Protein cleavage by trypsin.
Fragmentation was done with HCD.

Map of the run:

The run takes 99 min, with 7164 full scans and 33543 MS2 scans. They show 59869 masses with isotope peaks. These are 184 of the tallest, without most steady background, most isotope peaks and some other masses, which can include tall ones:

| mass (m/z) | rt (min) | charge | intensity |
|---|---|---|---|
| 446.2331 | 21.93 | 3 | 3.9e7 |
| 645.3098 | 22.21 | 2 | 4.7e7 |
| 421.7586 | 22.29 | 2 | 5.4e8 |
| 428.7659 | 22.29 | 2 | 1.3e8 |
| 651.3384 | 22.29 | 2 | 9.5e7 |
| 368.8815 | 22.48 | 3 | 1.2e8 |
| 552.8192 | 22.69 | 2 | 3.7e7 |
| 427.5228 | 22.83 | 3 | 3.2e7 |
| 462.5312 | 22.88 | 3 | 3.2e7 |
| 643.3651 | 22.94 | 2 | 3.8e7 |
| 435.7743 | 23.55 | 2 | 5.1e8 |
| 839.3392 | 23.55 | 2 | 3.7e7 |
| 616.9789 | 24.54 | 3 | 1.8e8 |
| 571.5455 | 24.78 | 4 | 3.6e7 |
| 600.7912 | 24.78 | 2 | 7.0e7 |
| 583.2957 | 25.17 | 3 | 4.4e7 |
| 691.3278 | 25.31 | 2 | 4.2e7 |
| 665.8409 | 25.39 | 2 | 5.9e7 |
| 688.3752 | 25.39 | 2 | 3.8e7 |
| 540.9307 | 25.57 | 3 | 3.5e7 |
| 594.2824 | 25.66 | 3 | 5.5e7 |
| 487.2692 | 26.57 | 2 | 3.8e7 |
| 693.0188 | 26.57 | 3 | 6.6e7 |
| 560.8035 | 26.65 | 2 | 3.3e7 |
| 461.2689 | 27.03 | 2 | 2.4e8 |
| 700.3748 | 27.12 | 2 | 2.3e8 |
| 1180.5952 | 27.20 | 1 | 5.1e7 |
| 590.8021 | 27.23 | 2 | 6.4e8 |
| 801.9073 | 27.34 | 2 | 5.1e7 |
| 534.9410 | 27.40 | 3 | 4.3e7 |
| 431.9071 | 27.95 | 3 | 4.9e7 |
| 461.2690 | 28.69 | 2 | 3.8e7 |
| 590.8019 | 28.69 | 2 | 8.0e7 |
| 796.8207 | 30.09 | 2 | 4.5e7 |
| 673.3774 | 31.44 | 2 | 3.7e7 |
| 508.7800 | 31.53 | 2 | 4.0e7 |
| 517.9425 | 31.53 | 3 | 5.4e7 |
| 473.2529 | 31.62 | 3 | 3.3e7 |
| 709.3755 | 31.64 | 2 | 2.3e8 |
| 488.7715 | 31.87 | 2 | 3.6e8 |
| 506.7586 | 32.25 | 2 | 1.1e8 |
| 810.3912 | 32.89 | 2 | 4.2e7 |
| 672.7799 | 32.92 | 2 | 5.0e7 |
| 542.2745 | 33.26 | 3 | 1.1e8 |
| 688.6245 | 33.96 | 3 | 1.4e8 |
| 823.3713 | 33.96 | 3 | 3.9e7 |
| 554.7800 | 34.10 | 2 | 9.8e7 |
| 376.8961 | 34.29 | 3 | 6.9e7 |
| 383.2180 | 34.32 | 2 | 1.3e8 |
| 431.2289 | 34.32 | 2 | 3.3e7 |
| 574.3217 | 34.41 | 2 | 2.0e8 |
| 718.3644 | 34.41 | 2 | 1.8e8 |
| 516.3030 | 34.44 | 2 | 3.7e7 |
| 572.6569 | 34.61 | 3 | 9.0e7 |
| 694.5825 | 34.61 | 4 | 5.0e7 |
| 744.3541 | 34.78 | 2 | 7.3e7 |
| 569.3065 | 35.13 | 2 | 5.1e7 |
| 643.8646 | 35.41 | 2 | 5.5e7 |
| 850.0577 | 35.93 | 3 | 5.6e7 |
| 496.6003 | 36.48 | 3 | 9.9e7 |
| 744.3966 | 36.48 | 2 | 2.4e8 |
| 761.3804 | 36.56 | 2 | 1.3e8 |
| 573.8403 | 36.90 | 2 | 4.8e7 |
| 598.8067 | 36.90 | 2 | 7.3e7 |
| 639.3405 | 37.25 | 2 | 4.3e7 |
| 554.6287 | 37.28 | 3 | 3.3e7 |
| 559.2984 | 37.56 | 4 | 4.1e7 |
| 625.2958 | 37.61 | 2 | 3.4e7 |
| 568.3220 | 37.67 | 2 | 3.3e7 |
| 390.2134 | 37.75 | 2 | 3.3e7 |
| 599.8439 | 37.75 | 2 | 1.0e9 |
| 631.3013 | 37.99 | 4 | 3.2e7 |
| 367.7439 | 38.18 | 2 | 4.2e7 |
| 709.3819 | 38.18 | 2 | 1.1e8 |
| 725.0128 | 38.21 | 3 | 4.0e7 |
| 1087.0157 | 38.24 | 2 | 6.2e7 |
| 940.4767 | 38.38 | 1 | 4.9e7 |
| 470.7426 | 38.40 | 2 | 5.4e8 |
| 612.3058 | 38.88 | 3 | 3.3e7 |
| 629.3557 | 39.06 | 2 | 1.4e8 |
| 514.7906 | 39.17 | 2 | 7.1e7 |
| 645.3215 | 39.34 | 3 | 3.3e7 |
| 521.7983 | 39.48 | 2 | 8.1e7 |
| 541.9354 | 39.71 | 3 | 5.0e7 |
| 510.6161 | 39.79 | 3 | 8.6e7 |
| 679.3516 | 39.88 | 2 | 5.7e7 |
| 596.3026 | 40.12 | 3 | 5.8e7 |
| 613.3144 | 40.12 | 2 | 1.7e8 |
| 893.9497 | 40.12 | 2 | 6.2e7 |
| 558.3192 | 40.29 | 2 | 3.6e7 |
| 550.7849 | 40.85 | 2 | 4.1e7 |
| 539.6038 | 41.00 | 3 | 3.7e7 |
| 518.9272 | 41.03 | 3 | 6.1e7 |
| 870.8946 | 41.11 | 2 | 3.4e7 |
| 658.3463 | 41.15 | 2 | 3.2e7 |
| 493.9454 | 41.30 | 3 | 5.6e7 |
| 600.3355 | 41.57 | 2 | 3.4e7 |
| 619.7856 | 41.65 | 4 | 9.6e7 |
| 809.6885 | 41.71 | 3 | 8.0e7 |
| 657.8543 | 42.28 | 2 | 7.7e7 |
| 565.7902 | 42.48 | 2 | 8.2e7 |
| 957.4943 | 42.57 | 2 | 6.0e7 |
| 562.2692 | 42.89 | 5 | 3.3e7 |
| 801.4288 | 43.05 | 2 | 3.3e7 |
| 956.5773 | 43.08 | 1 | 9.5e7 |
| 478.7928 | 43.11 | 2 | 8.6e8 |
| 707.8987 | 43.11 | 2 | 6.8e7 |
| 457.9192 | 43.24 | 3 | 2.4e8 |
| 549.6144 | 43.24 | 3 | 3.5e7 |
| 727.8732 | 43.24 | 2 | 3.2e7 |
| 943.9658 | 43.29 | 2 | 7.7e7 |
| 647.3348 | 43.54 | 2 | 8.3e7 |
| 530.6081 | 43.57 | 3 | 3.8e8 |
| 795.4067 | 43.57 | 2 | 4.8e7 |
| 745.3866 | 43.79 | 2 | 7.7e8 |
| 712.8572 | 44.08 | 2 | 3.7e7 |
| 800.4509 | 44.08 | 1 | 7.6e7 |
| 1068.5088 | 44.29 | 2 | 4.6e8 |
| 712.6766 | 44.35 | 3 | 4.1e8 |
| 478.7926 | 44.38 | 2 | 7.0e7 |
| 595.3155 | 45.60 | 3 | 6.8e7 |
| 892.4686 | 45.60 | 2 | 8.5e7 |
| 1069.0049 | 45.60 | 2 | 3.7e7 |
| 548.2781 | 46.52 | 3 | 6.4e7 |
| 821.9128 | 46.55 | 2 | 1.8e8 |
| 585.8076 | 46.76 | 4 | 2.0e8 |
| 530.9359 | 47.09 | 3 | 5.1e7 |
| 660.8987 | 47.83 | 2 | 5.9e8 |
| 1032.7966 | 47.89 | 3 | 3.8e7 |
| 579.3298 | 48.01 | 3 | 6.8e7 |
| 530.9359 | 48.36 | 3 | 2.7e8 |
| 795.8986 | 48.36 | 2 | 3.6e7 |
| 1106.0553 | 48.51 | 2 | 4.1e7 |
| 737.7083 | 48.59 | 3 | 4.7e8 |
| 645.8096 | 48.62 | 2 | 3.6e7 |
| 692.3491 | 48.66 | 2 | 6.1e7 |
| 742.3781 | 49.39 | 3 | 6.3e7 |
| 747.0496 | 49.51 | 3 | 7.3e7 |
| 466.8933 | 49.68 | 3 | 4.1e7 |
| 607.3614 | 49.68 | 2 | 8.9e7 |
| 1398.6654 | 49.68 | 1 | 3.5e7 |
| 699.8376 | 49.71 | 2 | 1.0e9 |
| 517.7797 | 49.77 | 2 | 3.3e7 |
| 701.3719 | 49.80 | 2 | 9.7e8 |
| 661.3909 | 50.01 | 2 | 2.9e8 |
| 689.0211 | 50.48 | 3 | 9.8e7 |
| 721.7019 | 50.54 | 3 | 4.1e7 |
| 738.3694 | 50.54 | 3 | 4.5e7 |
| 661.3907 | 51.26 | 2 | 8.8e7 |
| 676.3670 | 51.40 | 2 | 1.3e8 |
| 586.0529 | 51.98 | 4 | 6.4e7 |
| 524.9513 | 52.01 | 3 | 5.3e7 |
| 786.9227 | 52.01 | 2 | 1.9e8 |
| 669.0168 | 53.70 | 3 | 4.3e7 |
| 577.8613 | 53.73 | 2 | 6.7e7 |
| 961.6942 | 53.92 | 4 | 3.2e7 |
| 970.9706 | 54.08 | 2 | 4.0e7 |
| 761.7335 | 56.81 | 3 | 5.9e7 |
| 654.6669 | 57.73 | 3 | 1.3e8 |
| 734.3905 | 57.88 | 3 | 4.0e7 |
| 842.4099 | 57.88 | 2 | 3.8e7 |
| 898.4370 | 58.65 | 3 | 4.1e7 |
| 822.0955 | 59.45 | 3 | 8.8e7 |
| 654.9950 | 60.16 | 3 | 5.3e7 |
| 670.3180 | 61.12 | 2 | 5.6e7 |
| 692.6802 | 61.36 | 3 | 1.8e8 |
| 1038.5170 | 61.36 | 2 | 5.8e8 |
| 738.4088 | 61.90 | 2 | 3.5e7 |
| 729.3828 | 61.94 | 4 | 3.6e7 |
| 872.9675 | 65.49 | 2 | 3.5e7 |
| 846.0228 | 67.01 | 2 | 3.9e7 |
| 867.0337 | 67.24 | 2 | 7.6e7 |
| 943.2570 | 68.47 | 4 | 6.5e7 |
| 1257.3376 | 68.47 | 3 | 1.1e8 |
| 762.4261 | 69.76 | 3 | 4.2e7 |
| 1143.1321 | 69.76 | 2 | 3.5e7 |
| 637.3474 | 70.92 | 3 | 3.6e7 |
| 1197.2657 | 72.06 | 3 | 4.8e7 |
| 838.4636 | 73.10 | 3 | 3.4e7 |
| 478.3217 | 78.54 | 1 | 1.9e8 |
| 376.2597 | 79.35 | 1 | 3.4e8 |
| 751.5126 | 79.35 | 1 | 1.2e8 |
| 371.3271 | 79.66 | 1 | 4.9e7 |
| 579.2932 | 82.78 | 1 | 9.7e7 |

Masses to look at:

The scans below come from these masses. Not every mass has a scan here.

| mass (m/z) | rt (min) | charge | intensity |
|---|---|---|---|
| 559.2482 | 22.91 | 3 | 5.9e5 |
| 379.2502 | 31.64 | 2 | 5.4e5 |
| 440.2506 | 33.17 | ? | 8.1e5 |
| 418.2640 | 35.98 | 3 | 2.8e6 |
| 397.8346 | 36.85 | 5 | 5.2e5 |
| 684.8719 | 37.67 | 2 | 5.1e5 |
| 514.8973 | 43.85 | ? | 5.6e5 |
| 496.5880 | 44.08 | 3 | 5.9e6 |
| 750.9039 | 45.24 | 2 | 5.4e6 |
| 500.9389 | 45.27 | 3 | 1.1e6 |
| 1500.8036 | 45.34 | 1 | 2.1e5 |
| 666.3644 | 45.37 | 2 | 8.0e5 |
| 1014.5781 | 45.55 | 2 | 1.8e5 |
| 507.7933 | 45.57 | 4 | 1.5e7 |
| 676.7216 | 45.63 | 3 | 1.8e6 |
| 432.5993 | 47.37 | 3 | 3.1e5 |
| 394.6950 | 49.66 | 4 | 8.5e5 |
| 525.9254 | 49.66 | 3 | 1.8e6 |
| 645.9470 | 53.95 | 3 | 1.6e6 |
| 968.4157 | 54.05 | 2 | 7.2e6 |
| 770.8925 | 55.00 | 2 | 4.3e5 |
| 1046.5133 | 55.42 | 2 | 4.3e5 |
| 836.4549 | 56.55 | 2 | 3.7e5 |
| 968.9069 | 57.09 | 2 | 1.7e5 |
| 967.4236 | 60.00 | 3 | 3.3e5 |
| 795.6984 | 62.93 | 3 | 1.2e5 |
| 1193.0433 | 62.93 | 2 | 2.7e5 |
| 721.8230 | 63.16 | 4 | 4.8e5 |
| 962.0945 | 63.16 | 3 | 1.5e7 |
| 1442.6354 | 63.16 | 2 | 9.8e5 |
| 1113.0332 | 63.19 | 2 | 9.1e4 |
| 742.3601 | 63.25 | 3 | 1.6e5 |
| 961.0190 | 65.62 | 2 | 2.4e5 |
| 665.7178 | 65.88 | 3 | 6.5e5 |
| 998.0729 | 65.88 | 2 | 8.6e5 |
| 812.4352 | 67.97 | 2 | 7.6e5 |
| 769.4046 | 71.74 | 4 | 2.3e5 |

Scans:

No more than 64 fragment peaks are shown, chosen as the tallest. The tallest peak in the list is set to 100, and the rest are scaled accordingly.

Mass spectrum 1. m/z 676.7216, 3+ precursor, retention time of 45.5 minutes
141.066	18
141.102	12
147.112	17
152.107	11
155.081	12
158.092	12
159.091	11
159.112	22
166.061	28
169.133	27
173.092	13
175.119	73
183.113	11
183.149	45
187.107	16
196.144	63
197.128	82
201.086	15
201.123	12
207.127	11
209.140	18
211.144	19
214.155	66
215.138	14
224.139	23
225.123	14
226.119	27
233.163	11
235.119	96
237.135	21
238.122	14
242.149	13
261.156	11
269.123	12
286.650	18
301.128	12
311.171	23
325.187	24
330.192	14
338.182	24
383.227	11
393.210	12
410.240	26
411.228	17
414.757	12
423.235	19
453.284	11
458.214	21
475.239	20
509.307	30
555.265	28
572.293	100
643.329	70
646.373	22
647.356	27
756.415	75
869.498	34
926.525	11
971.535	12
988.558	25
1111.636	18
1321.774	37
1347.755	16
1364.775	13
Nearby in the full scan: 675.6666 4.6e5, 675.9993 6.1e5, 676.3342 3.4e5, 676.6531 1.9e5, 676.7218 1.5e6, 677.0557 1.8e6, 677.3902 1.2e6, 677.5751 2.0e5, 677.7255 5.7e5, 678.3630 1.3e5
Fragment ions:
- 175.119: y(1)
- 338.182: y(2)
- 475.239: y(3)
- 238.122: y(3)^2
- 572.293: y(4)
- 286.650: y(4)^2
- 643.329: y(5)
- 756.415: y(6)
- 869.498: y(7)
- 1364.775: y(11)
- 242.149: b(2)
- 988.558: b(9)
- 158.092: y(1)-NH3
- 458.214: y(3)-NH3
- 555.265: y(4)-NH3
- 1347.755: y(11)-NH3
- 224.139: b(2)-H2O
- 225.123: b(2)-NH3
- 311.171: b(3)-H2O
- 410.240: b(4)-H2O
- 411.228: b(4)-NH3
- 509.307: b(5)-H2O
- 647.356: b(6)-NH3
- 971.535: b(9)-NH3
- 214.155: a(2)
- 159.112: internal-SV-CO
- 183.113: internal-LS-H2O
- 183.149: internal-PI-CO
- 187.107: internal-SV
- 201.123: internal-LS
- 209.140: internal-VH-CO
- 211.144: internal-PI
- 235.119: internal-HP
- 237.135: internal-VH
- 301.128: internal-HY
- 325.187: internal-PIN
- 423.235: internal-SVVH
Peptide call: QLSVVHPINK[Carbamyl]LLAPHYR
Reliability: 90%

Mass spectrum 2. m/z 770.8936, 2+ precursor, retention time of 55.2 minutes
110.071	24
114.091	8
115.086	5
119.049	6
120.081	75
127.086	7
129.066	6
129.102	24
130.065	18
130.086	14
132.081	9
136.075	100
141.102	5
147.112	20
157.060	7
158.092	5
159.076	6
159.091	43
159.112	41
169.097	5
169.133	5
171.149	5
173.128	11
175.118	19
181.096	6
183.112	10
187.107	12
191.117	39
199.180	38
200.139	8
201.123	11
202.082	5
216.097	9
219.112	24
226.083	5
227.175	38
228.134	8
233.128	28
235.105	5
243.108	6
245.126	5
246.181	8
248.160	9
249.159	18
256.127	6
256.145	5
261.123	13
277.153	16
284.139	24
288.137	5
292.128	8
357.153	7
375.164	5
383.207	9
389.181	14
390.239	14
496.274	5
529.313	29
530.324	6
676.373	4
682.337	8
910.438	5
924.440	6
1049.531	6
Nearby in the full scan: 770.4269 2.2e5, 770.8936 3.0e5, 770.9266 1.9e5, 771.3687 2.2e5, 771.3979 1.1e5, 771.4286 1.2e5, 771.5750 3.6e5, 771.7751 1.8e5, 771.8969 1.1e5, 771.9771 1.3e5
Fragment ions:
- 147.112: y(1)
- 246.181: y(2)
- 529.313: y(4)
- 1049.531: y(9)
- 219.112: b(2)
- 129.102: y(1)-H2O
- 130.086: y(1)-NH3
- 288.137: b(3)-H2O
- 375.164: b(4)-H2O
- 191.117: a(2)
- 383.207: internal-PWV
- 120.081: immonium F
- 159.091: immonium W
Peptide call: AFSSVSASQFPWVK
Reliability: 90%

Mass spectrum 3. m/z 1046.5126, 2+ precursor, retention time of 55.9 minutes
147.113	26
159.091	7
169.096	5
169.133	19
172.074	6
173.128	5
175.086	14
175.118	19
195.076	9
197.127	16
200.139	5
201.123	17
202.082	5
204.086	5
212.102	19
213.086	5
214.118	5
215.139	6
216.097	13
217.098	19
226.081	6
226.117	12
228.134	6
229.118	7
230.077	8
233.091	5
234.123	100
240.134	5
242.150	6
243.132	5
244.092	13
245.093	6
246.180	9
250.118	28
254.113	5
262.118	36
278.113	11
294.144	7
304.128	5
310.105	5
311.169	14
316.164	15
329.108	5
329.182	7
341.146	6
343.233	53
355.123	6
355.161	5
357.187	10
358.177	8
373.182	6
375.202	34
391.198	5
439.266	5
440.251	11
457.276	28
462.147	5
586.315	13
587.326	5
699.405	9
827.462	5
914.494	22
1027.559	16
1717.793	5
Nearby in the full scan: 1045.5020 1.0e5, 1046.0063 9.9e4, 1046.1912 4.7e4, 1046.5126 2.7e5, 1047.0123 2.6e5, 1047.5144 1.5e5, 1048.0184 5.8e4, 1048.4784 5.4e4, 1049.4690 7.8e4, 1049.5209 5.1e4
Fragment ions: none
Peptide call: no confident match

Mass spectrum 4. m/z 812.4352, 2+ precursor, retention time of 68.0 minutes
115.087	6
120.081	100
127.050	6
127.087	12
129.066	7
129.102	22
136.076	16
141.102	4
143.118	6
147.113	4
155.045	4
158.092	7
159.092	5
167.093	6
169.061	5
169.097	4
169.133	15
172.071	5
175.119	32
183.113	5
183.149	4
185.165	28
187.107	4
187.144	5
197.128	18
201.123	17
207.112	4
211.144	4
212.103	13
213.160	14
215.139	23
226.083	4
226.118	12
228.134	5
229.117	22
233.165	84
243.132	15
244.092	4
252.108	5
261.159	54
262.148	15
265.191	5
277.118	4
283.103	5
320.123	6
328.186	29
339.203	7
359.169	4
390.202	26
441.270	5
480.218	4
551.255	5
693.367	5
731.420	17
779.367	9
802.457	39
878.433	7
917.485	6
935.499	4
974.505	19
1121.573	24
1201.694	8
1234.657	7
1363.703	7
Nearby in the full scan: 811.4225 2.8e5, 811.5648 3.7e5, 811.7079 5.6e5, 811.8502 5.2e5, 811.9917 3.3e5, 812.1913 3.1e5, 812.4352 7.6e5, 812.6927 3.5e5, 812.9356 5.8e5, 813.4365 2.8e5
Fragment ions:
- 175.119: y(1)
- 731.420: y(6)
- 802.457: y(7)
- 917.485: y(8)
- 974.505: y(9)
- 1121.573: y(10)
- 1234.657: y(11)
- 1363.703: y(12)
- 261.159: b(2)
- 390.202: b(3)
- 158.092: y(1)-NH3
- 233.165: a(2)
- 141.102: internal-AP-CO
- 169.097: internal-AP
- 215.139: internal-IE-CO
- 226.118: internal-PQ
- 243.132: internal-IE
- 244.092: internal-GDA
- 320.123: internal-FGD
- 339.203: internal-PQL
- 120.081: immonium F
Peptide call: FIEIFGDAPQLFAR
Reliability: 90%

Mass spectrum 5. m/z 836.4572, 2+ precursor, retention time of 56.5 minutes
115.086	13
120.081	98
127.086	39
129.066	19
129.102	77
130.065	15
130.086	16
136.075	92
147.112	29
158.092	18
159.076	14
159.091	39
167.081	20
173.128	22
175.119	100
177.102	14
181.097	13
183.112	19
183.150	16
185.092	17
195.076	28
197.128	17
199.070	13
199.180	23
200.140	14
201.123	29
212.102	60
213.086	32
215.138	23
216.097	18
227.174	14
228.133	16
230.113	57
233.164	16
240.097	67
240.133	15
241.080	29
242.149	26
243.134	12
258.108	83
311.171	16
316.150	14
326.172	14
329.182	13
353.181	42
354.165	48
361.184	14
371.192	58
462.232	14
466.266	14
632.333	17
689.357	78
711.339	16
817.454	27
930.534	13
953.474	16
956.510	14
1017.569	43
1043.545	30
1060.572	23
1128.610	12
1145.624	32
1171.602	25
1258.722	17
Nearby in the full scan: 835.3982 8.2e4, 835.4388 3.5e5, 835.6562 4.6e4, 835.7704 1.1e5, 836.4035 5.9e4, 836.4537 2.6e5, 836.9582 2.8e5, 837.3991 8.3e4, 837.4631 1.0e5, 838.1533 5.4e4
Fragment ions: none
Peptide call: unidentified

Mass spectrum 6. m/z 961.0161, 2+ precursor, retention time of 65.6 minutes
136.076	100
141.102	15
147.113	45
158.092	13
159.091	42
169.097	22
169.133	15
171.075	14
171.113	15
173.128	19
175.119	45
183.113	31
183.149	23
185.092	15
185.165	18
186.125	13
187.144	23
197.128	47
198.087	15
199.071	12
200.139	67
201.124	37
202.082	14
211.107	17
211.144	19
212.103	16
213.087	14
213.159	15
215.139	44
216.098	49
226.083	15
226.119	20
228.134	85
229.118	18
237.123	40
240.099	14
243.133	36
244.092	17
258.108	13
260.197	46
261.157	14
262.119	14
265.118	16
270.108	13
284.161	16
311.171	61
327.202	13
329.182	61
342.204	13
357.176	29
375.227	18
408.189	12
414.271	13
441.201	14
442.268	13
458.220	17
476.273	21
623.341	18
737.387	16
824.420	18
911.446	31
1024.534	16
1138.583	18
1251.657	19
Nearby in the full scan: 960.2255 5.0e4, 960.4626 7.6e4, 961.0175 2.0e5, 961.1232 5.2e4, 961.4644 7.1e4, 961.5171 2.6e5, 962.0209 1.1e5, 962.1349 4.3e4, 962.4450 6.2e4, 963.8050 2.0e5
Fragment ions:
- 147.113: y(1)
- 260.197: y(2)
- 375.227: y(3)
- 476.273: y(4)
- 623.341: y(5)
- 737.387: y(6)
- 824.420: y(7)
- 911.446: y(8)
- 1024.534: y(9)
- 1138.583: y(10)
- 1251.657: y(11)
- 215.139: b(2)
- 329.182: b(3)
- 442.268: b(4)
- 197.128: b(2)-H2O
- 311.171: b(3)-H2O
- 187.144: a(2)
- 414.271: a(4)
- 327.202: internal-VLN
- 342.204: internal-LEV
- 357.176: internal-NLE
Peptide call: LTNLEVLNLSSNFTDLK
Reliability: 99%

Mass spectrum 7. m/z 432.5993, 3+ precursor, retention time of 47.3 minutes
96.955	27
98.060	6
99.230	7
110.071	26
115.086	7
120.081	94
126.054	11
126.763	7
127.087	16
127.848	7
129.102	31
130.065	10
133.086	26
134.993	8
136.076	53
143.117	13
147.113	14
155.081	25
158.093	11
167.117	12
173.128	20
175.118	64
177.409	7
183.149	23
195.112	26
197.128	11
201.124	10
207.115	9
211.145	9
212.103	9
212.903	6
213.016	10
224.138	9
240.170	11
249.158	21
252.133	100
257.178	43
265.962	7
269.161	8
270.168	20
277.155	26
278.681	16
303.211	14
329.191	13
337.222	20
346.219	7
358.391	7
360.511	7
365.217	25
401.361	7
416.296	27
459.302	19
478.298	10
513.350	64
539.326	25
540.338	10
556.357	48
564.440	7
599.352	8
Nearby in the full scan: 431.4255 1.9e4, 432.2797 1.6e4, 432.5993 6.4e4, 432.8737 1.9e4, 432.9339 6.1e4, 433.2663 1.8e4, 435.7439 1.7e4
Fragment ions:
- 175.118: y(1)
- 346.219: y(2)
- 459.302: y(3)
- 556.357: y(4)
- 278.681: y(4)^2
- 277.155: b(2)
- 158.093: y(1)-NH3
- 329.191: y(2)-NH3
- 539.326: y(4)-NH3
- 270.168: y(4)-NH3^2
- 249.158: a(2)
- 252.133: internal-PPG
- 365.217: internal-PPGI
- 478.298: internal-PGIPL
- 136.076: immonium Y
Peptide call: IYVPPGIPLK[Carbamyl]R
Reliability: 90%

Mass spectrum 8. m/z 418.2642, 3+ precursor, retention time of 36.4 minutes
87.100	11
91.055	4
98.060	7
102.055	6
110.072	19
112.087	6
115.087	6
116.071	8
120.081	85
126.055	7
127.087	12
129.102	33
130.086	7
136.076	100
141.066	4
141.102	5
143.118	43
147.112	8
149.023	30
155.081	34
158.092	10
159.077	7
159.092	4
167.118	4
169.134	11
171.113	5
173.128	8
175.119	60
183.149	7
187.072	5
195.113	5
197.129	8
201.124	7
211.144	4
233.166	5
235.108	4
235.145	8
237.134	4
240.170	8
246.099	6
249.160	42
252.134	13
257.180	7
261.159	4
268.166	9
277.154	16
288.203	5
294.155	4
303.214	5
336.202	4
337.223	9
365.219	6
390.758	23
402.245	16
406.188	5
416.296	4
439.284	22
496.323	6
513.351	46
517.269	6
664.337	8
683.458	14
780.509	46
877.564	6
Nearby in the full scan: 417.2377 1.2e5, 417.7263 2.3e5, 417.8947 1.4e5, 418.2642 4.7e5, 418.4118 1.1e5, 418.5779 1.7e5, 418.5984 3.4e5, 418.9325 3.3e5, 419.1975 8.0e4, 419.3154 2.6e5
Against scan 7, this peptide measures about 43.01 Da lighter. The peaks in common include scan 7's b(2) and y(1). Shifted by that mass, divided by the ion's charge: that scan's y(2) to 303.214, y(3) to 416.296, y(4) to 513.351, y(4)^2 to 257.180.
Fragment ions:
- 175.119: y(1)
- 303.214: y(2)
- 416.296: y(3)
- 513.351: y(4)
- 257.180: y(4)^2
- 683.458: y(6)
- 780.509: y(7)
- 390.758: y(7)^2
- 877.564: y(8)
- 439.284: y(8)^2
- 277.154: b(2)
- 158.092: y(1)-NH3
- 496.323: y(4)-NH3
- 249.160: a(2)
- 127.087: internal-PG-CO
- 143.118: internal-GI-CO
- 155.081: internal-PG
- 167.118: internal-PP-CO
- 169.134: internal-VP-CO
- 171.113: internal-GI
- 183.149: internal-IP-CO
- 195.113: internal-PP
- 197.129: internal-VP
- 211.144: internal-IP
- 252.134: internal-PPG
- 268.166: internal-PGI
- 365.219: internal-PPGI
- 112.087: immonium R-NH3
- 136.076: immonium Y
Peptide call: IYVPPGIPLKR
Reliability: 99%

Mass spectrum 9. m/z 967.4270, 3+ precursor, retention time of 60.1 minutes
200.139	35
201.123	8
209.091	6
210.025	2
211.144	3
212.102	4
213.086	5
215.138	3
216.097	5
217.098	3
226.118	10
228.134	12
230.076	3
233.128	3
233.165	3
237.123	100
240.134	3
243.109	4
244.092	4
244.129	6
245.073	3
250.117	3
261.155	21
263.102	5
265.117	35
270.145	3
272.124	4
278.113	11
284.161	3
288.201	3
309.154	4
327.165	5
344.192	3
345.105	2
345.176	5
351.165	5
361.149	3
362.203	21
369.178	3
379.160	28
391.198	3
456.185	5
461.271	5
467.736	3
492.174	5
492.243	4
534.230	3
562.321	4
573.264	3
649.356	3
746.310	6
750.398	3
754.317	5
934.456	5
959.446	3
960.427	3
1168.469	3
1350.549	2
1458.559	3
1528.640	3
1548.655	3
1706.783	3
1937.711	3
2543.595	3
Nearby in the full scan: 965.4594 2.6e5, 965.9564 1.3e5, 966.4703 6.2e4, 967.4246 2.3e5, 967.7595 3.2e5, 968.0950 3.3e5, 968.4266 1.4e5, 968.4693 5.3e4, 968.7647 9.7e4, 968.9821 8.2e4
Fragment ions:
- 261.155: y(2)
- 362.203: y(3)
- 461.271: y(4)
- 562.321: y(5)
- 649.356: y(6)
- 750.398: y(7)
- 265.117: b(2)
- 379.160: b(3)
- 492.243: b(4)
- 244.129: y(2)-NH3
- 344.192: y(3)-H2O
- 345.176: y(3)-NH3
- 934.456: y(8)-H2O
- 467.736: y(8)-H2O^2
- 361.149: b(3)-H2O
- 237.123: a(2)
- 351.165: a(3)
- 200.139: internal-NI-CO
- 201.123: internal-TV
- 213.086: internal-DP
- 216.097: internal-TN
- 228.134: internal-NI
- 230.076: internal-DN
- 250.117: internal-YN-CO
- 263.102: internal-FD
- 278.113: internal-YN
- 345.105: internal-DND
- 391.198: internal-YNI
- 492.174: internal-FDND
- 534.230: internal-DFRD
- 746.310: internal-PDFRDD
Peptide call: TYNIFDNDPDFRDDYGW[Oxidation]TSTVTNK
Reliability: 30%
Also possible: TYNIFDNDP[Oxidation]DFRDDYGWTSTVTNK 5%; none of these 65%

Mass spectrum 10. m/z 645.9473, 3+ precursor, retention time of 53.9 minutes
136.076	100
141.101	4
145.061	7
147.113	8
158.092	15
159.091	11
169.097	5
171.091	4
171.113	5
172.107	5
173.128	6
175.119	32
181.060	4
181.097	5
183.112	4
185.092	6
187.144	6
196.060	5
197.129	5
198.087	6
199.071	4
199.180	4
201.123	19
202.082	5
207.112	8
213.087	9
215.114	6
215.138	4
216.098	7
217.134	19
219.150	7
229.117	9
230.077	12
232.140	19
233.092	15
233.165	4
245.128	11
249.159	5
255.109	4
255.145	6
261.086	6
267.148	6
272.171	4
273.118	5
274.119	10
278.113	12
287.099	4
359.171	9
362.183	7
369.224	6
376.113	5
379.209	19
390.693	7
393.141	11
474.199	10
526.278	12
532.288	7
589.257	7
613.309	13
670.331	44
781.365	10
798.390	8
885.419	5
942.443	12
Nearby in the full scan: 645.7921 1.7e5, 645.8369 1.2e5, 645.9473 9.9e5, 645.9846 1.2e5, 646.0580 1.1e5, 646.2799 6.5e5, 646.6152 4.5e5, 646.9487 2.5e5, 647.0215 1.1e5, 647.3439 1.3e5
Fragment ions:
- 175.119: y(1)
- 232.140: y(2)
- 379.209: y(3)
- 526.278: y(4)
- 613.309: y(5)
- 670.331: y(6)
- 798.390: y(7)
- 885.419: y(8)
- 942.443: y(9)
- 278.113: b(2)
- 393.141: b(3)
- 158.092: y(1)-NH3
- 215.114: y(2)-NH3
- 362.183: y(3)-NH3
- 781.365: y(7)-NH3
- 390.693: y(7)-H2O^2
- 261.086: b(2)-NH3
- 376.113: b(3)-NH3
- 145.061: internal-GS
- 185.092: internal-DP-CO
- 198.087: internal-SQ-H2O
- 202.082: internal-ND-CO
- 213.087: internal-DP
- 216.098: internal-SQ
- 217.134: internal-PF-CO
- 230.077: internal-ND
- 245.128: internal-PF
- 255.109: internal-GSQ-H2O
- 273.118: internal-GSQ
- 287.099: internal-NDG
- 359.171: internal-PFN
- 474.199: internal-NDPF
- 136.076: immonium Y
Peptide call: YNDPFNDGAGSQGSFFGR
Reliability: 99%

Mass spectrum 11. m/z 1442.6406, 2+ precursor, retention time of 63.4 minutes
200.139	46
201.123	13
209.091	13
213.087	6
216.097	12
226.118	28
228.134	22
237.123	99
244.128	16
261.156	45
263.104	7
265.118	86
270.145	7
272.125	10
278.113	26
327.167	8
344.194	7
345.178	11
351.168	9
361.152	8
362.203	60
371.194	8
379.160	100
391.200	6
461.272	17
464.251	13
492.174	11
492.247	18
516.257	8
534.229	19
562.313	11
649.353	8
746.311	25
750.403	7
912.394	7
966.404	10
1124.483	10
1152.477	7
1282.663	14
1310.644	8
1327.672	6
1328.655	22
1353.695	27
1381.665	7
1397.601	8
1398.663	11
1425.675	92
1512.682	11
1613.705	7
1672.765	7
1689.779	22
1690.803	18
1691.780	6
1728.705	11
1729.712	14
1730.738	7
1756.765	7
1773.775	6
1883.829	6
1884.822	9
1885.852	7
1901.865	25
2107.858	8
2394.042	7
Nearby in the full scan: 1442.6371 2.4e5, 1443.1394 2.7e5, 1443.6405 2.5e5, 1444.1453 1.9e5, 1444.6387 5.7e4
Fragment ions:
- 261.156: y(2)
- 362.203: y(3)
- 461.272: y(4)
- 562.313: y(5)
- 649.353: y(6)
- 750.403: y(7)
- 1689.779: y(14)
- 1901.865: y(16)
- 265.118: b(2)
- 379.160: b(3)
- 492.247: b(4)
- 1613.705: b(13)
- 1728.705: b(14)
- 244.128: y(2)-NH3
- 344.194: y(3)-H2O
- 345.178: y(3)-NH3
- 1672.765: y(14)-NH3
- 1883.829: y(16)-H2O
- 1884.822: y(16)-NH3
- 361.152: b(3)-H2O
- 966.404: b(16)-NH3^2
- 237.123: a(2)
- 351.168: a(3)
- 464.251: a(4)
- 200.139: internal-NI-CO
- 201.123: internal-TV
- 213.087: internal-DP
- 216.097: internal-TN
- 228.134: internal-NI
- 263.104: internal-FD
- 278.113: internal-YN
- 391.200: internal-YNI
- 492.174: internal-FDND
- 516.257: internal-PDFR
- 534.229: internal-DFRD
- 746.311: internal-PDFRDD
- 1729.712: b(14)+i
Peptide call: TYNIFDNDPDFRDDYGWTSTVTNK
Reliability: 99%

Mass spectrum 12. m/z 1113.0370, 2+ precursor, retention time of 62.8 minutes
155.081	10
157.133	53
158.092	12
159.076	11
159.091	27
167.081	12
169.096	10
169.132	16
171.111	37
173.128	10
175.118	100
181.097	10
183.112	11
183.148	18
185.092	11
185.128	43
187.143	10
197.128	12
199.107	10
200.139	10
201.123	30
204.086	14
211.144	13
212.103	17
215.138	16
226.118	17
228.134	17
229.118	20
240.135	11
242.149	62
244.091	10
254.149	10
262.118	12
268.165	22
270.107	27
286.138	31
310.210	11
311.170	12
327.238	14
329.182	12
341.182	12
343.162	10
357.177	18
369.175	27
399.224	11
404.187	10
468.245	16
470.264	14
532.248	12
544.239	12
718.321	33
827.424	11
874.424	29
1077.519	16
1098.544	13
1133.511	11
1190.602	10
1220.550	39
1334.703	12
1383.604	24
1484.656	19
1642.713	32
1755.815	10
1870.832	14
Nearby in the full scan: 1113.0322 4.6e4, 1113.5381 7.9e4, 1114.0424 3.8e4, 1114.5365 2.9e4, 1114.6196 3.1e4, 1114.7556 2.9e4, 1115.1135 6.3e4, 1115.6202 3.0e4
Fragment ions:
- 175.118: y(1)
- 404.187: y(3)
- 532.248: y(4)
- 718.321: y(5)
- 874.424: y(7)
- 1133.511: y(9)
- 1220.550: y(10)
- 1383.604: y(11)
- 1484.656: y(12)
- 1642.713: y(14)
- 1755.815: y(15)
- 1870.832: y(16)
- 1077.519: y(19)^2
- 185.128: b(2)
- 242.149: b(3)
- 470.264: b(5)
- 158.092: y(1)-NH3
- 157.133: a(2)
- 159.076: internal-GT
- 171.111: internal-IG
- 201.123: internal-ID-CO
- 229.118: internal-ID
- 286.138: internal-GID
- 399.224: internal-IGID
- 159.091: immonium W
Peptide call: AIGIDLGTTYSC[Carbamidomethyl]VGVWQNDR
Reliability: 99%

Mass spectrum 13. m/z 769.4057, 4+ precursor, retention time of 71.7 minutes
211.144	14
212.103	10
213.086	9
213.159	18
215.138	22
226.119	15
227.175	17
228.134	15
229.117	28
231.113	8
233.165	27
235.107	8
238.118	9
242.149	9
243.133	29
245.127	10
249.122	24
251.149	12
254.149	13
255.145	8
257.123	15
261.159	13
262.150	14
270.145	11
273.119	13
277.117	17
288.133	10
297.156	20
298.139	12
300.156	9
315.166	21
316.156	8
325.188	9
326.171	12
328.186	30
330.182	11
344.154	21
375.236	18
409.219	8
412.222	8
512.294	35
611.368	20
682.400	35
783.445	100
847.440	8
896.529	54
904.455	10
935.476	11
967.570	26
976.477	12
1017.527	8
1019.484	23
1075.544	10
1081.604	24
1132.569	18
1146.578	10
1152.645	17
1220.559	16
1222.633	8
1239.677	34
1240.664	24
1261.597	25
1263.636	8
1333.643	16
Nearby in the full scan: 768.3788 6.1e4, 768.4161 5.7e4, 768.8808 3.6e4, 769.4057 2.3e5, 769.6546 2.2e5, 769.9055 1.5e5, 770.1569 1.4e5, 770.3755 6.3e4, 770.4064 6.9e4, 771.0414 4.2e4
Fragment ions:
- 262.150: y(2)
- 375.236: y(3)
- 512.294: y(4)
- 611.368: y(5)
- 682.400: y(6)
- 228.134: y(6)^3
- 783.445: y(7)
- 896.529: y(8)
- 967.570: y(9)
- 1081.604: y(10)
- 1152.645: y(11)
- 1239.677: y(12)
- 315.166: b(3)
- 1220.559: b(11)
- 1333.643: b(12)
- 1146.578: b(21)^2
- 245.127: y(2)-NH3
- 297.156: b(3)-H2O
- 298.139: b(3)-NH3
- 215.138: internal-IT
- 227.175: internal-LL
- 229.117: internal-ID
- 233.165: internal-FL-CO
- 243.133: internal-LE
- 249.122: internal-EF-CO
- 251.149: internal-HL
- 257.123: internal-ANA
- 261.159: internal-FL
- 273.119: internal-SAN
- 277.117: internal-EF
- 300.156: internal-IDA
- 344.154: internal-SANA
- 409.219: internal-TAVH
Peptide call: NSIDAVSDRDFLLEFLSANAITAVHLSR
Reliability: 99%

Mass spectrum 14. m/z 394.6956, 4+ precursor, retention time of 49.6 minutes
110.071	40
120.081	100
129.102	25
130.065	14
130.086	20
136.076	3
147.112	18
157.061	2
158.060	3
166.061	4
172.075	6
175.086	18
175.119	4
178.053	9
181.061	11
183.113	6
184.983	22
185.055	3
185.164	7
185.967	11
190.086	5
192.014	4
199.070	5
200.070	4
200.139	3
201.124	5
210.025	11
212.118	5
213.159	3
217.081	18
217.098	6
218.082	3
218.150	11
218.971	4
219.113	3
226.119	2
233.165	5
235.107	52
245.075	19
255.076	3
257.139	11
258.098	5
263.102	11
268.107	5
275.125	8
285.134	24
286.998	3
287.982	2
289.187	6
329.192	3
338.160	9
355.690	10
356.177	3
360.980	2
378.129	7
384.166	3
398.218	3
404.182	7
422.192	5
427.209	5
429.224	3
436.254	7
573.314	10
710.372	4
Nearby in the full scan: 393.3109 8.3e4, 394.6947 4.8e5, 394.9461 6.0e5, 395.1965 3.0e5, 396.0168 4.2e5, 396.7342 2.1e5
Fragment ions:
- 147.112: y(1)
- 218.150: y(2)
- 289.187: y(3)
- 436.254: y(4)
- 573.314: y(5)
- 710.372: y(6)
- 355.690: y(6)^2
- 429.224: y(7)^2
- 263.102: b(2)
- 378.129: b(3)
- 129.102: y(1)-H2O
- 130.086: y(1)-NH3
- 200.139: y(2)-H2O
- 201.124: y(2)-NH3
- 235.107: a(2)
- 185.164: internal-VL-CO
- 213.159: internal-VL
- 217.081: internal-DE-CO
- 219.113: internal-FA
- 245.075: internal-DE
- 257.139: internal-FH-CO
- 275.125: internal-HH
- 285.134: internal-FH
- 398.218: internal-LFH
- 422.192: internal-FHH
- 427.209: internal-HFAA
- 110.071: immonium H
- 120.081: immonium F
Peptide call: DFDEVLFHHFAAK
Reliability: 99%

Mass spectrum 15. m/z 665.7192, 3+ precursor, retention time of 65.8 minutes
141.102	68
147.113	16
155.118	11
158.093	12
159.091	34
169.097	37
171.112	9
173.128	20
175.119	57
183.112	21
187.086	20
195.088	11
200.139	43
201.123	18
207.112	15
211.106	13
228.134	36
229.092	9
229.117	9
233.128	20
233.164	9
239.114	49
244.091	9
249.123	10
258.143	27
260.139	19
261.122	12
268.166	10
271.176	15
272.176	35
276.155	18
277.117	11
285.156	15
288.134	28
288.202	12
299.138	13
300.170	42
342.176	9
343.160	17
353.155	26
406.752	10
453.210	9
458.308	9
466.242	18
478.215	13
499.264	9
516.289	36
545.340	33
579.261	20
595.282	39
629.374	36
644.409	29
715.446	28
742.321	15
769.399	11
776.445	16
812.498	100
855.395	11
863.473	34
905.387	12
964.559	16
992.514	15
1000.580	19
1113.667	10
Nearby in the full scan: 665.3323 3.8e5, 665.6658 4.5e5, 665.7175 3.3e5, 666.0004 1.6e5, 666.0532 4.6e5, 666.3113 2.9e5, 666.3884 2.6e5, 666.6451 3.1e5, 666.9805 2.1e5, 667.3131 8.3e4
Fragment ions:
- 175.119: y(1)
- 288.202: y(2)
- 458.308: y(4)
- 545.340: y(5)
- 644.409: y(6)
- 715.446: y(7)
- 812.498: y(8)
- 406.752: y(8)^2
- 1000.580: y(10)
- 1113.667: y(11)
- 300.170: b(2)
- 769.399: b(7)
- 158.093: y(1)-NH3
- 271.176: y(2)-NH3
- 272.176: a(2)
- 258.143: internal-AVS
- 268.166: internal-PAV
- 285.156: internal-NGL
- 159.091: immonium W
Peptide call: IWIGQNGLLSTPAVSAVIR
Reliability: 99%
Probably co-isolated: THNLEPYFESFINNLR/3 at m/z 665.33, with b(2) 239.114, b(3) 353.155, b(4) 466.242, y(4) 516.289, b(5) 595.282, y(5) 629.374, y(6) 776.445, b(7) 855.395, y(7) 863.473, y(8) 992.514

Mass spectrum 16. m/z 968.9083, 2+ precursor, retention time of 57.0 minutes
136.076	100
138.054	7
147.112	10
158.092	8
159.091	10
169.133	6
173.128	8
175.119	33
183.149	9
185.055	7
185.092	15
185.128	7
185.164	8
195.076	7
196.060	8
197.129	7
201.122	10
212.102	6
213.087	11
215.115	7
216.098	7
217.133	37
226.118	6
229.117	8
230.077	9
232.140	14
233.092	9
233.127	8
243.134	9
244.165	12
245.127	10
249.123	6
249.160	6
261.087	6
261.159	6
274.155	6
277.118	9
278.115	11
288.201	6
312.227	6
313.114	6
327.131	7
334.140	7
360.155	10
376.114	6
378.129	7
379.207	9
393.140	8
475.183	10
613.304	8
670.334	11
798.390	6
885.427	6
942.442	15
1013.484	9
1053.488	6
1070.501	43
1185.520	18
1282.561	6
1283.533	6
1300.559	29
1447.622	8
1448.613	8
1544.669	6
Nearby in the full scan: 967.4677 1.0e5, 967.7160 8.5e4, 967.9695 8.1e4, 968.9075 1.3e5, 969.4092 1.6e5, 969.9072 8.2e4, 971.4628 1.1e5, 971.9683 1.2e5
Against scan 10, this peptide measures about 0.98 Da heavier. Recurring here: scan 10's y(1), y(2), y(3), y(5), y(6), y(7), y(8) and y(9).
Fragment ions:
- 175.119: y(1)
- 232.140: y(2)
- 379.207: y(3)
- 613.304: y(5)
- 670.334: y(6)
- 798.390: y(7)
- 885.427: y(8)
- 942.442: y(9)
- 1013.484: y(10)
- 1070.501: y(11)
- 1185.520: y(12)
- 1300.559: y(13)
- 1447.622: y(14)
- 1544.669: y(15)
- 278.115: b(2)
- 393.140: b(3)
- 158.092: y(1)-NH3
- 215.115: y(2)-NH3
- 1053.488: y(11)-NH3
- 1282.561: y(13)-H2O
- 1283.533: y(13)-NH3
- 261.087: b(2)-NH3
- 376.114: b(3)-NH3
- 185.092: internal-DP-CO
- 213.087: internal-DP
- 216.098: internal-SQ
- 217.133: internal-PF-CO
- 230.077: internal-ND
- 245.127: internal-PF
- 327.131: internal-NDP
- 360.155: internal-DPF
- 378.129: internal-FN[Deamidated]D
- 475.183: internal-DPFN[Deamidated]
- 136.076: immonium Y
- 1448.613: y(14)+i
Peptide call: YNDPFN[Deamidated]DGAGSQGSFFGR
Reliability: 99%

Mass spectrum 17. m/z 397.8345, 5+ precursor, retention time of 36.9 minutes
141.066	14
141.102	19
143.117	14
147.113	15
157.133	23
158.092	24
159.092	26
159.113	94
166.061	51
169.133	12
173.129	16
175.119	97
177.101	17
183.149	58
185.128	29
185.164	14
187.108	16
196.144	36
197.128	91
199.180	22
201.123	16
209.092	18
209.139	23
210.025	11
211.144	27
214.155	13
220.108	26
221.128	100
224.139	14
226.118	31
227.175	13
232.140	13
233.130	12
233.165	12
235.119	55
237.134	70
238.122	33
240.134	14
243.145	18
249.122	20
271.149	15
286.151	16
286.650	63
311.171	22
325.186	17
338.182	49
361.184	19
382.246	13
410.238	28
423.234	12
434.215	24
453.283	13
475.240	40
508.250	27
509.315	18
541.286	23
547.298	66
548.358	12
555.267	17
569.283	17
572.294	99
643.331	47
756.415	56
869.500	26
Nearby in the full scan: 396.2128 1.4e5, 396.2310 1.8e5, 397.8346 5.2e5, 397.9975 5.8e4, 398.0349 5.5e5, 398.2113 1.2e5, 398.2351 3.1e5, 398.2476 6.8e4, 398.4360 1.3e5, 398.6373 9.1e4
Compared with scan 1, the neutral mass is about 43.01 Da lighter. The peaks in common include that scan's y(2), y(3), y(3)^2, y(4), y(4)^2, y(5), y(6) and y(7).
Fragment ions:
- 175.119: y(1)
- 338.182: y(2)
- 475.240: y(3)
- 238.122: y(3)^2
- 572.294: y(4)
- 286.650: y(4)^2
- 643.331: y(5)
- 756.415: y(6)
- 869.500: y(7)
- 158.092: y(1)-NH3
- 555.267: y(4)-NH3
- 224.139: b(2)-H2O
- 311.171: b(3)-H2O
- 410.238: b(4)-H2O
- 214.155: a(2)
- 325.186: internal-PIN
- 423.234: internal-SVVH
- 453.283: internal-PINK
Peptide call: QLSVVHPINKLLAPHYR
Reliability: 90%

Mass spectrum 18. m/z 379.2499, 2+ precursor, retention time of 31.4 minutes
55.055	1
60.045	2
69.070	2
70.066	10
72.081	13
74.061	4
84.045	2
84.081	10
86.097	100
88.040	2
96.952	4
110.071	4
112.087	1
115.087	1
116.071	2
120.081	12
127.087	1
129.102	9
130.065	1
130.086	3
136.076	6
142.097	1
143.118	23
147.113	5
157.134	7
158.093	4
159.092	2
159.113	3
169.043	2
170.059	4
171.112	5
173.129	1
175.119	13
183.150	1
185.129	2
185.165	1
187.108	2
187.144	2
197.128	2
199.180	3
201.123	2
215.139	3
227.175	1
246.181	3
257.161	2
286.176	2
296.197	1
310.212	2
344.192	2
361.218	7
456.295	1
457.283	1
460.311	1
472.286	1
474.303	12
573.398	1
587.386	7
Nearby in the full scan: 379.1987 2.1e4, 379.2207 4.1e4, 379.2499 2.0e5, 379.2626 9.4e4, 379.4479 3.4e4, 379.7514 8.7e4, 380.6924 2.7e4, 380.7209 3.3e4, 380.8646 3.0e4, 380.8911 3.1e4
Fragment ions: none
Peptide call: no reliable match

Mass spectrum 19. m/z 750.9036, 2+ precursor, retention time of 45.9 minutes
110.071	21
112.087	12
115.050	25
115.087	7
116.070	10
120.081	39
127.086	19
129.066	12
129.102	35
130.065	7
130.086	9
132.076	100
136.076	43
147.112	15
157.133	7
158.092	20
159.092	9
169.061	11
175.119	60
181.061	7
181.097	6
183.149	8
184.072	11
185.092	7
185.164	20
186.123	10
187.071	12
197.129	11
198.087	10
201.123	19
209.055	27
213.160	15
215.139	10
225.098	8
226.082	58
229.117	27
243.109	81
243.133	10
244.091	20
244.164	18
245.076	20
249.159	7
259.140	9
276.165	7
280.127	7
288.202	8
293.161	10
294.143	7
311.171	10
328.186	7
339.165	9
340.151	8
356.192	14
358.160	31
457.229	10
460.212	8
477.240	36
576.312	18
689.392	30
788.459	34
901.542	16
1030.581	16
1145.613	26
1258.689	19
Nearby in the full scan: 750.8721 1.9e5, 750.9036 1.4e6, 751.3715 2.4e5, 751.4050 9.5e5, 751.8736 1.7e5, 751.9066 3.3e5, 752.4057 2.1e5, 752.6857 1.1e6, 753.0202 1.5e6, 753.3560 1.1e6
Fragment ions:
- 175.119: y(1)
- 276.165: y(2)
- 477.240: y(5)
- 576.312: y(6)
- 689.392: y(7)
- 788.459: y(8)
- 901.542: y(9)
- 1030.581: y(10)
- 1145.613: y(11)
- 1258.689: y(12)
- 243.109: b(2)
- 356.192: b(3)
- 158.092: y(1)-NH3
- 259.140: y(2)-NH3
- 460.212: y(5)-NH3
- 225.098: b(2)-H2O
- 226.082: b(2)-NH3
- 339.165: b(3)-NH3
- 340.151: internal-IDE-H2O
- 358.160: internal-IDE
- 457.229: internal-DEIV
- 112.087: immonium R-NH3
Peptide call: NQIDEIVLVGGSTR
Reliability: 99%

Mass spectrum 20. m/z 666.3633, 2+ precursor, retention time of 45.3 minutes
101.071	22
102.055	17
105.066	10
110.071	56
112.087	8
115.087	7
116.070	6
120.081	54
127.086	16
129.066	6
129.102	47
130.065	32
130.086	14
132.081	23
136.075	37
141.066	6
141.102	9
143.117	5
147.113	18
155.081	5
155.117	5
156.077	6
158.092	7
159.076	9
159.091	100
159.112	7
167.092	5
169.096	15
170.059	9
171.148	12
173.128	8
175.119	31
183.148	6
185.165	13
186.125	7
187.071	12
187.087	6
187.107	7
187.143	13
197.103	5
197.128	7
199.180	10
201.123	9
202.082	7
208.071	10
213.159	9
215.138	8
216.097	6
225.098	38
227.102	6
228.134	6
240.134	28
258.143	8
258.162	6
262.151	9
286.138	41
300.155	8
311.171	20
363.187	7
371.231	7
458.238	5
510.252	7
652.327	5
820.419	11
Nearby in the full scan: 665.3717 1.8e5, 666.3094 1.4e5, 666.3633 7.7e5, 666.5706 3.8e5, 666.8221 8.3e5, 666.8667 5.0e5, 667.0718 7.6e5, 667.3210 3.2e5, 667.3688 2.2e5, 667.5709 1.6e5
Fragment ions:
- 147.113: y(1)
- 363.187: y(3)
- 510.252: y(4)
- 652.327: y(6)
- 820.419: y(8)
- 187.071: b(2)
- 286.138: b(3)
- 129.102: y(1)-H2O
- 130.086: y(1)-NH3
- 159.076: a(2)
- 258.143: a(3)
- 102.055: immonium E
- 120.081: immonium F
Peptide call: ADVILPAAAFSEK
Reliability: 99%

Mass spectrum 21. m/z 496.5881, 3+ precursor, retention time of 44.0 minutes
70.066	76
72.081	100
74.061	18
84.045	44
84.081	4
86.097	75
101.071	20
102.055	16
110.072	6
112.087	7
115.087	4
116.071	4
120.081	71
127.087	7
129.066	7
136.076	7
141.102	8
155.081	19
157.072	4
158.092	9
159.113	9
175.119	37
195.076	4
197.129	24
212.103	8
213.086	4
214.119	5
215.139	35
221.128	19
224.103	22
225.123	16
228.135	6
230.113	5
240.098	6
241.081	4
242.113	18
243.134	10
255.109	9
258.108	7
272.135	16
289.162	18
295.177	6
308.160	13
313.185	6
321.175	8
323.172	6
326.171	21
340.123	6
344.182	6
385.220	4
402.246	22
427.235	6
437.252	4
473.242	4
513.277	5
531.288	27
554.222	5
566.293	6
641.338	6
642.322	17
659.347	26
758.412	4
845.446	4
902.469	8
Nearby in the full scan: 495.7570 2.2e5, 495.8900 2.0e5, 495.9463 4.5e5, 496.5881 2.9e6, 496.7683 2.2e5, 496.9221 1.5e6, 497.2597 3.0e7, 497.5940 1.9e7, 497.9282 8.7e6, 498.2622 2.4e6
Fragment ions:
- 175.119: y(1)
- 289.162: y(2)
- 402.246: y(3)
- 531.288: y(4)
- 659.347: y(5)
- 158.092: y(1)-NH3
- 272.135: y(2)-NH3
- 385.220: y(3)-NH3
- 513.277: y(4)-H2O
- 641.338: y(5)-H2O
- 642.322: y(5)-NH3
- 321.175: y(5)-H2O^2
- 240.098: b(2)-NH3
- 101.071: a(1)
- 72.081: immonium V
- 84.045: immonium E-H2O
- 86.097: immonium L/I
- 102.055: immonium E
- 112.087: immonium R-NH3
Peptide call: QQAVMAISQELNR
Reliability: 85%
Also possible: none of these 15%

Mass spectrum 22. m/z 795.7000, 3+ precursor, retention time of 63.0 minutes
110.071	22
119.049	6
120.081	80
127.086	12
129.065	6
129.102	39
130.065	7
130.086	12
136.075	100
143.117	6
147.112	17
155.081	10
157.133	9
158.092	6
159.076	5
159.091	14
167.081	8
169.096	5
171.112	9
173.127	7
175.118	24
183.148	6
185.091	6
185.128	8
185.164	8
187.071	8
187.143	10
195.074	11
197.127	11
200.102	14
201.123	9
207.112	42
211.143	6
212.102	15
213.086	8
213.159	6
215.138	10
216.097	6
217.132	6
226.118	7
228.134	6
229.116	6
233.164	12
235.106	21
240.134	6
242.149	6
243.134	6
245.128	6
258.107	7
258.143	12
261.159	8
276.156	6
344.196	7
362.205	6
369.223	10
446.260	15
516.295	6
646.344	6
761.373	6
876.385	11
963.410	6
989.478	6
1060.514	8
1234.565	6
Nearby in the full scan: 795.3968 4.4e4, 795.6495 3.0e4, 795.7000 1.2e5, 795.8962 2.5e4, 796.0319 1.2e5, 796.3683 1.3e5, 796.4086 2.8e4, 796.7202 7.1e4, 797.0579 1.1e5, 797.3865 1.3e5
Fragment ions:
- 147.112: y(1)
- 276.156: y(2)
- 446.260: y(4)
- 646.344: y(6)
- 761.373: y(7)
- 876.385: y(8)
- 989.478: y(9)
- 1060.514: y(10)
- 235.106: b(2)
- 963.410: b(10)
- 129.102: y(1)-H2O
- 130.086: y(1)-NH3
- 258.143: y(2)-H2O
- 207.112: a(2)
- 143.117: internal-GL-CO
- 157.133: internal-AI-CO
- 159.076: internal-TG
- 171.112: internal-GL
- 185.128: internal-AI
- 187.071: internal-DA
- 200.102: internal-AQ
- 201.123: internal-ID-CO
- 215.138: internal-LE-CO
- 216.097: internal-NT
- 229.116: internal-ID
- 243.134: internal-LE
- 258.107: internal-AEG
- 120.081: immonium F
- 136.075: immonium Y
Peptide call: SFGNTGDVNAYAQAIDDAEGLEK
Reliability: 90%

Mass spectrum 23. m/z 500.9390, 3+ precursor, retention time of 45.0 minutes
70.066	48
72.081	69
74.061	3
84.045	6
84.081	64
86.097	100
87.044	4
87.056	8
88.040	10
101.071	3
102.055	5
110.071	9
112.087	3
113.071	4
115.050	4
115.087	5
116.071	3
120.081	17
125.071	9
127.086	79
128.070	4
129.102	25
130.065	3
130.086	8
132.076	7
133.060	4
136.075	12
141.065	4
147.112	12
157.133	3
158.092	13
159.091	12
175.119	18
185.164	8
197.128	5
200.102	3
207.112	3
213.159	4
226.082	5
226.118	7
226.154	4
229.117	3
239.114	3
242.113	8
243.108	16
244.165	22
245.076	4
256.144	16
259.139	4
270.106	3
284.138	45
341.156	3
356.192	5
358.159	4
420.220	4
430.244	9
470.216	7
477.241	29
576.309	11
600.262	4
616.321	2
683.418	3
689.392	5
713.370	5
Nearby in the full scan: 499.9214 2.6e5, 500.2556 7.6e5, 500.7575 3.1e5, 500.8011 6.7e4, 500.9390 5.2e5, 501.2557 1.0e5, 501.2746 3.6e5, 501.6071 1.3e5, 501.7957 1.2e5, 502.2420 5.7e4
The same neutral mass as scan 19, at another charge. Shared peaks include scan 19's b(2), b(3), y(1), y(5), y(6) and y(7).
Fragment ions:
- 175.119: y(1)
- 420.220: y(4)
- 477.241: y(5)
- 576.309: y(6)
- 689.392: y(7)
- 243.108: b(2)
- 356.192: b(3)
- 600.262: b(5)
- 158.092: y(1)-NH3
- 259.139: y(2)-NH3
- 226.082: b(2)-NH3
- 87.056: a(1)
- 358.159: internal-IDE
- 72.081: immonium V
- 74.061: immonium T
- 84.045: immonium E-H2O
- 86.097: immonium L/I
- 88.040: immonium D
- 101.071: immonium Q
- 102.055: immonium E
- 112.087: immonium R-NH3
Peptide call: NQIDEIVLVGGSTR
Reliability: 99%

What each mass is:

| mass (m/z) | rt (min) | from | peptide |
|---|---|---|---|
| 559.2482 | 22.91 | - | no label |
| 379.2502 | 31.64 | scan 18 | no label |
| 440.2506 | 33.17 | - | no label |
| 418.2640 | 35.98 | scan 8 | IYVPPGIPLKR |
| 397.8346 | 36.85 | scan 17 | QLSVVHPINKLLAPHYR |
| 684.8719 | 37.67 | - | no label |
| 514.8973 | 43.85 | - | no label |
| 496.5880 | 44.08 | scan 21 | QQAVMAISQELNR |
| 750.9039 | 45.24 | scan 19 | NQIDEIVLVGGSTR |
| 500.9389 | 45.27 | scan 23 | NQIDEIVLVGGSTR |
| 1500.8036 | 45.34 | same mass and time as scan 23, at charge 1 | NQIDEIVLVGGSTR |
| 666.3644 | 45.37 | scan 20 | ADVILPAAAFSEK |
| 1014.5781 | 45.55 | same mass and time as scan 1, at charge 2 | QLSVVHPINK[Carbamyl]LLAPHYR |
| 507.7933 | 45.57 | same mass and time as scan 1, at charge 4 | QLSVVHPINK[Carbamyl]LLAPHYR |
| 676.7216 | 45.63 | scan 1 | QLSVVHPINK[Carbamyl]LLAPHYR |
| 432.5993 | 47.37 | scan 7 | IYVPPGIPLK[Carbamyl]R |
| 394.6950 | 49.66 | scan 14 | DFDEVLFHHFAAK |
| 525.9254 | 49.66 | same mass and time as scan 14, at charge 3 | DFDEVLFHHFAAK |
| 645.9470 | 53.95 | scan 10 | YNDPFNDGAGSQGSFFGR |
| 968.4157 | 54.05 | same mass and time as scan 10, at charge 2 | YNDPFNDGAGSQGSFFGR |
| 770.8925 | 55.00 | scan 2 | AFSSVSASQFPWVK |
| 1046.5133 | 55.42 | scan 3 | no label |
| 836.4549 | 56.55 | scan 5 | no label |
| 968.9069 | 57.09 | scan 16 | YNDPFN[Deamidated]DGAGSQGSFFGR |
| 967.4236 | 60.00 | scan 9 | TYNIFDNDPDFRDDYGW[Oxidation]TSTVTNK (only a guess) |
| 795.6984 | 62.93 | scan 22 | SFGNTGDVNAYAQAIDDAEGLEK |
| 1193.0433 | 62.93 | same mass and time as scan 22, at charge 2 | SFGNTGDVNAYAQAIDDAEGLEK |
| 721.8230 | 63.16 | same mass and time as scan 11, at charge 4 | TYNIFDNDPDFRDDYGWTSTVTNK |
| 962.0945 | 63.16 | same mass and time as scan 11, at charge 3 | TYNIFDNDPDFRDDYGWTSTVTNK |
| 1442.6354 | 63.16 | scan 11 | TYNIFDNDPDFRDDYGWTSTVTNK |
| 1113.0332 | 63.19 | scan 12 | AIGIDLGTTYSC[Carbamidomethyl]VGVWQNDR |
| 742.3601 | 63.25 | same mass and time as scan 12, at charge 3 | AIGIDLGTTYSC[Carbamidomethyl]VGVWQNDR |
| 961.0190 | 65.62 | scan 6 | LTNLEVLNLSSNFTDLK |
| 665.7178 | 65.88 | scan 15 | IWIGQNGLLSTPAVSAVIR |
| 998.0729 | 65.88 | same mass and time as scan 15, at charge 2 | IWIGQNGLLSTPAVSAVIR |
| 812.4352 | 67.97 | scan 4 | FIEIFGDAPQLFAR |
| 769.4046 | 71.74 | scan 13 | NSIDAVSDRDFLLEFLSANAITAVHLSR |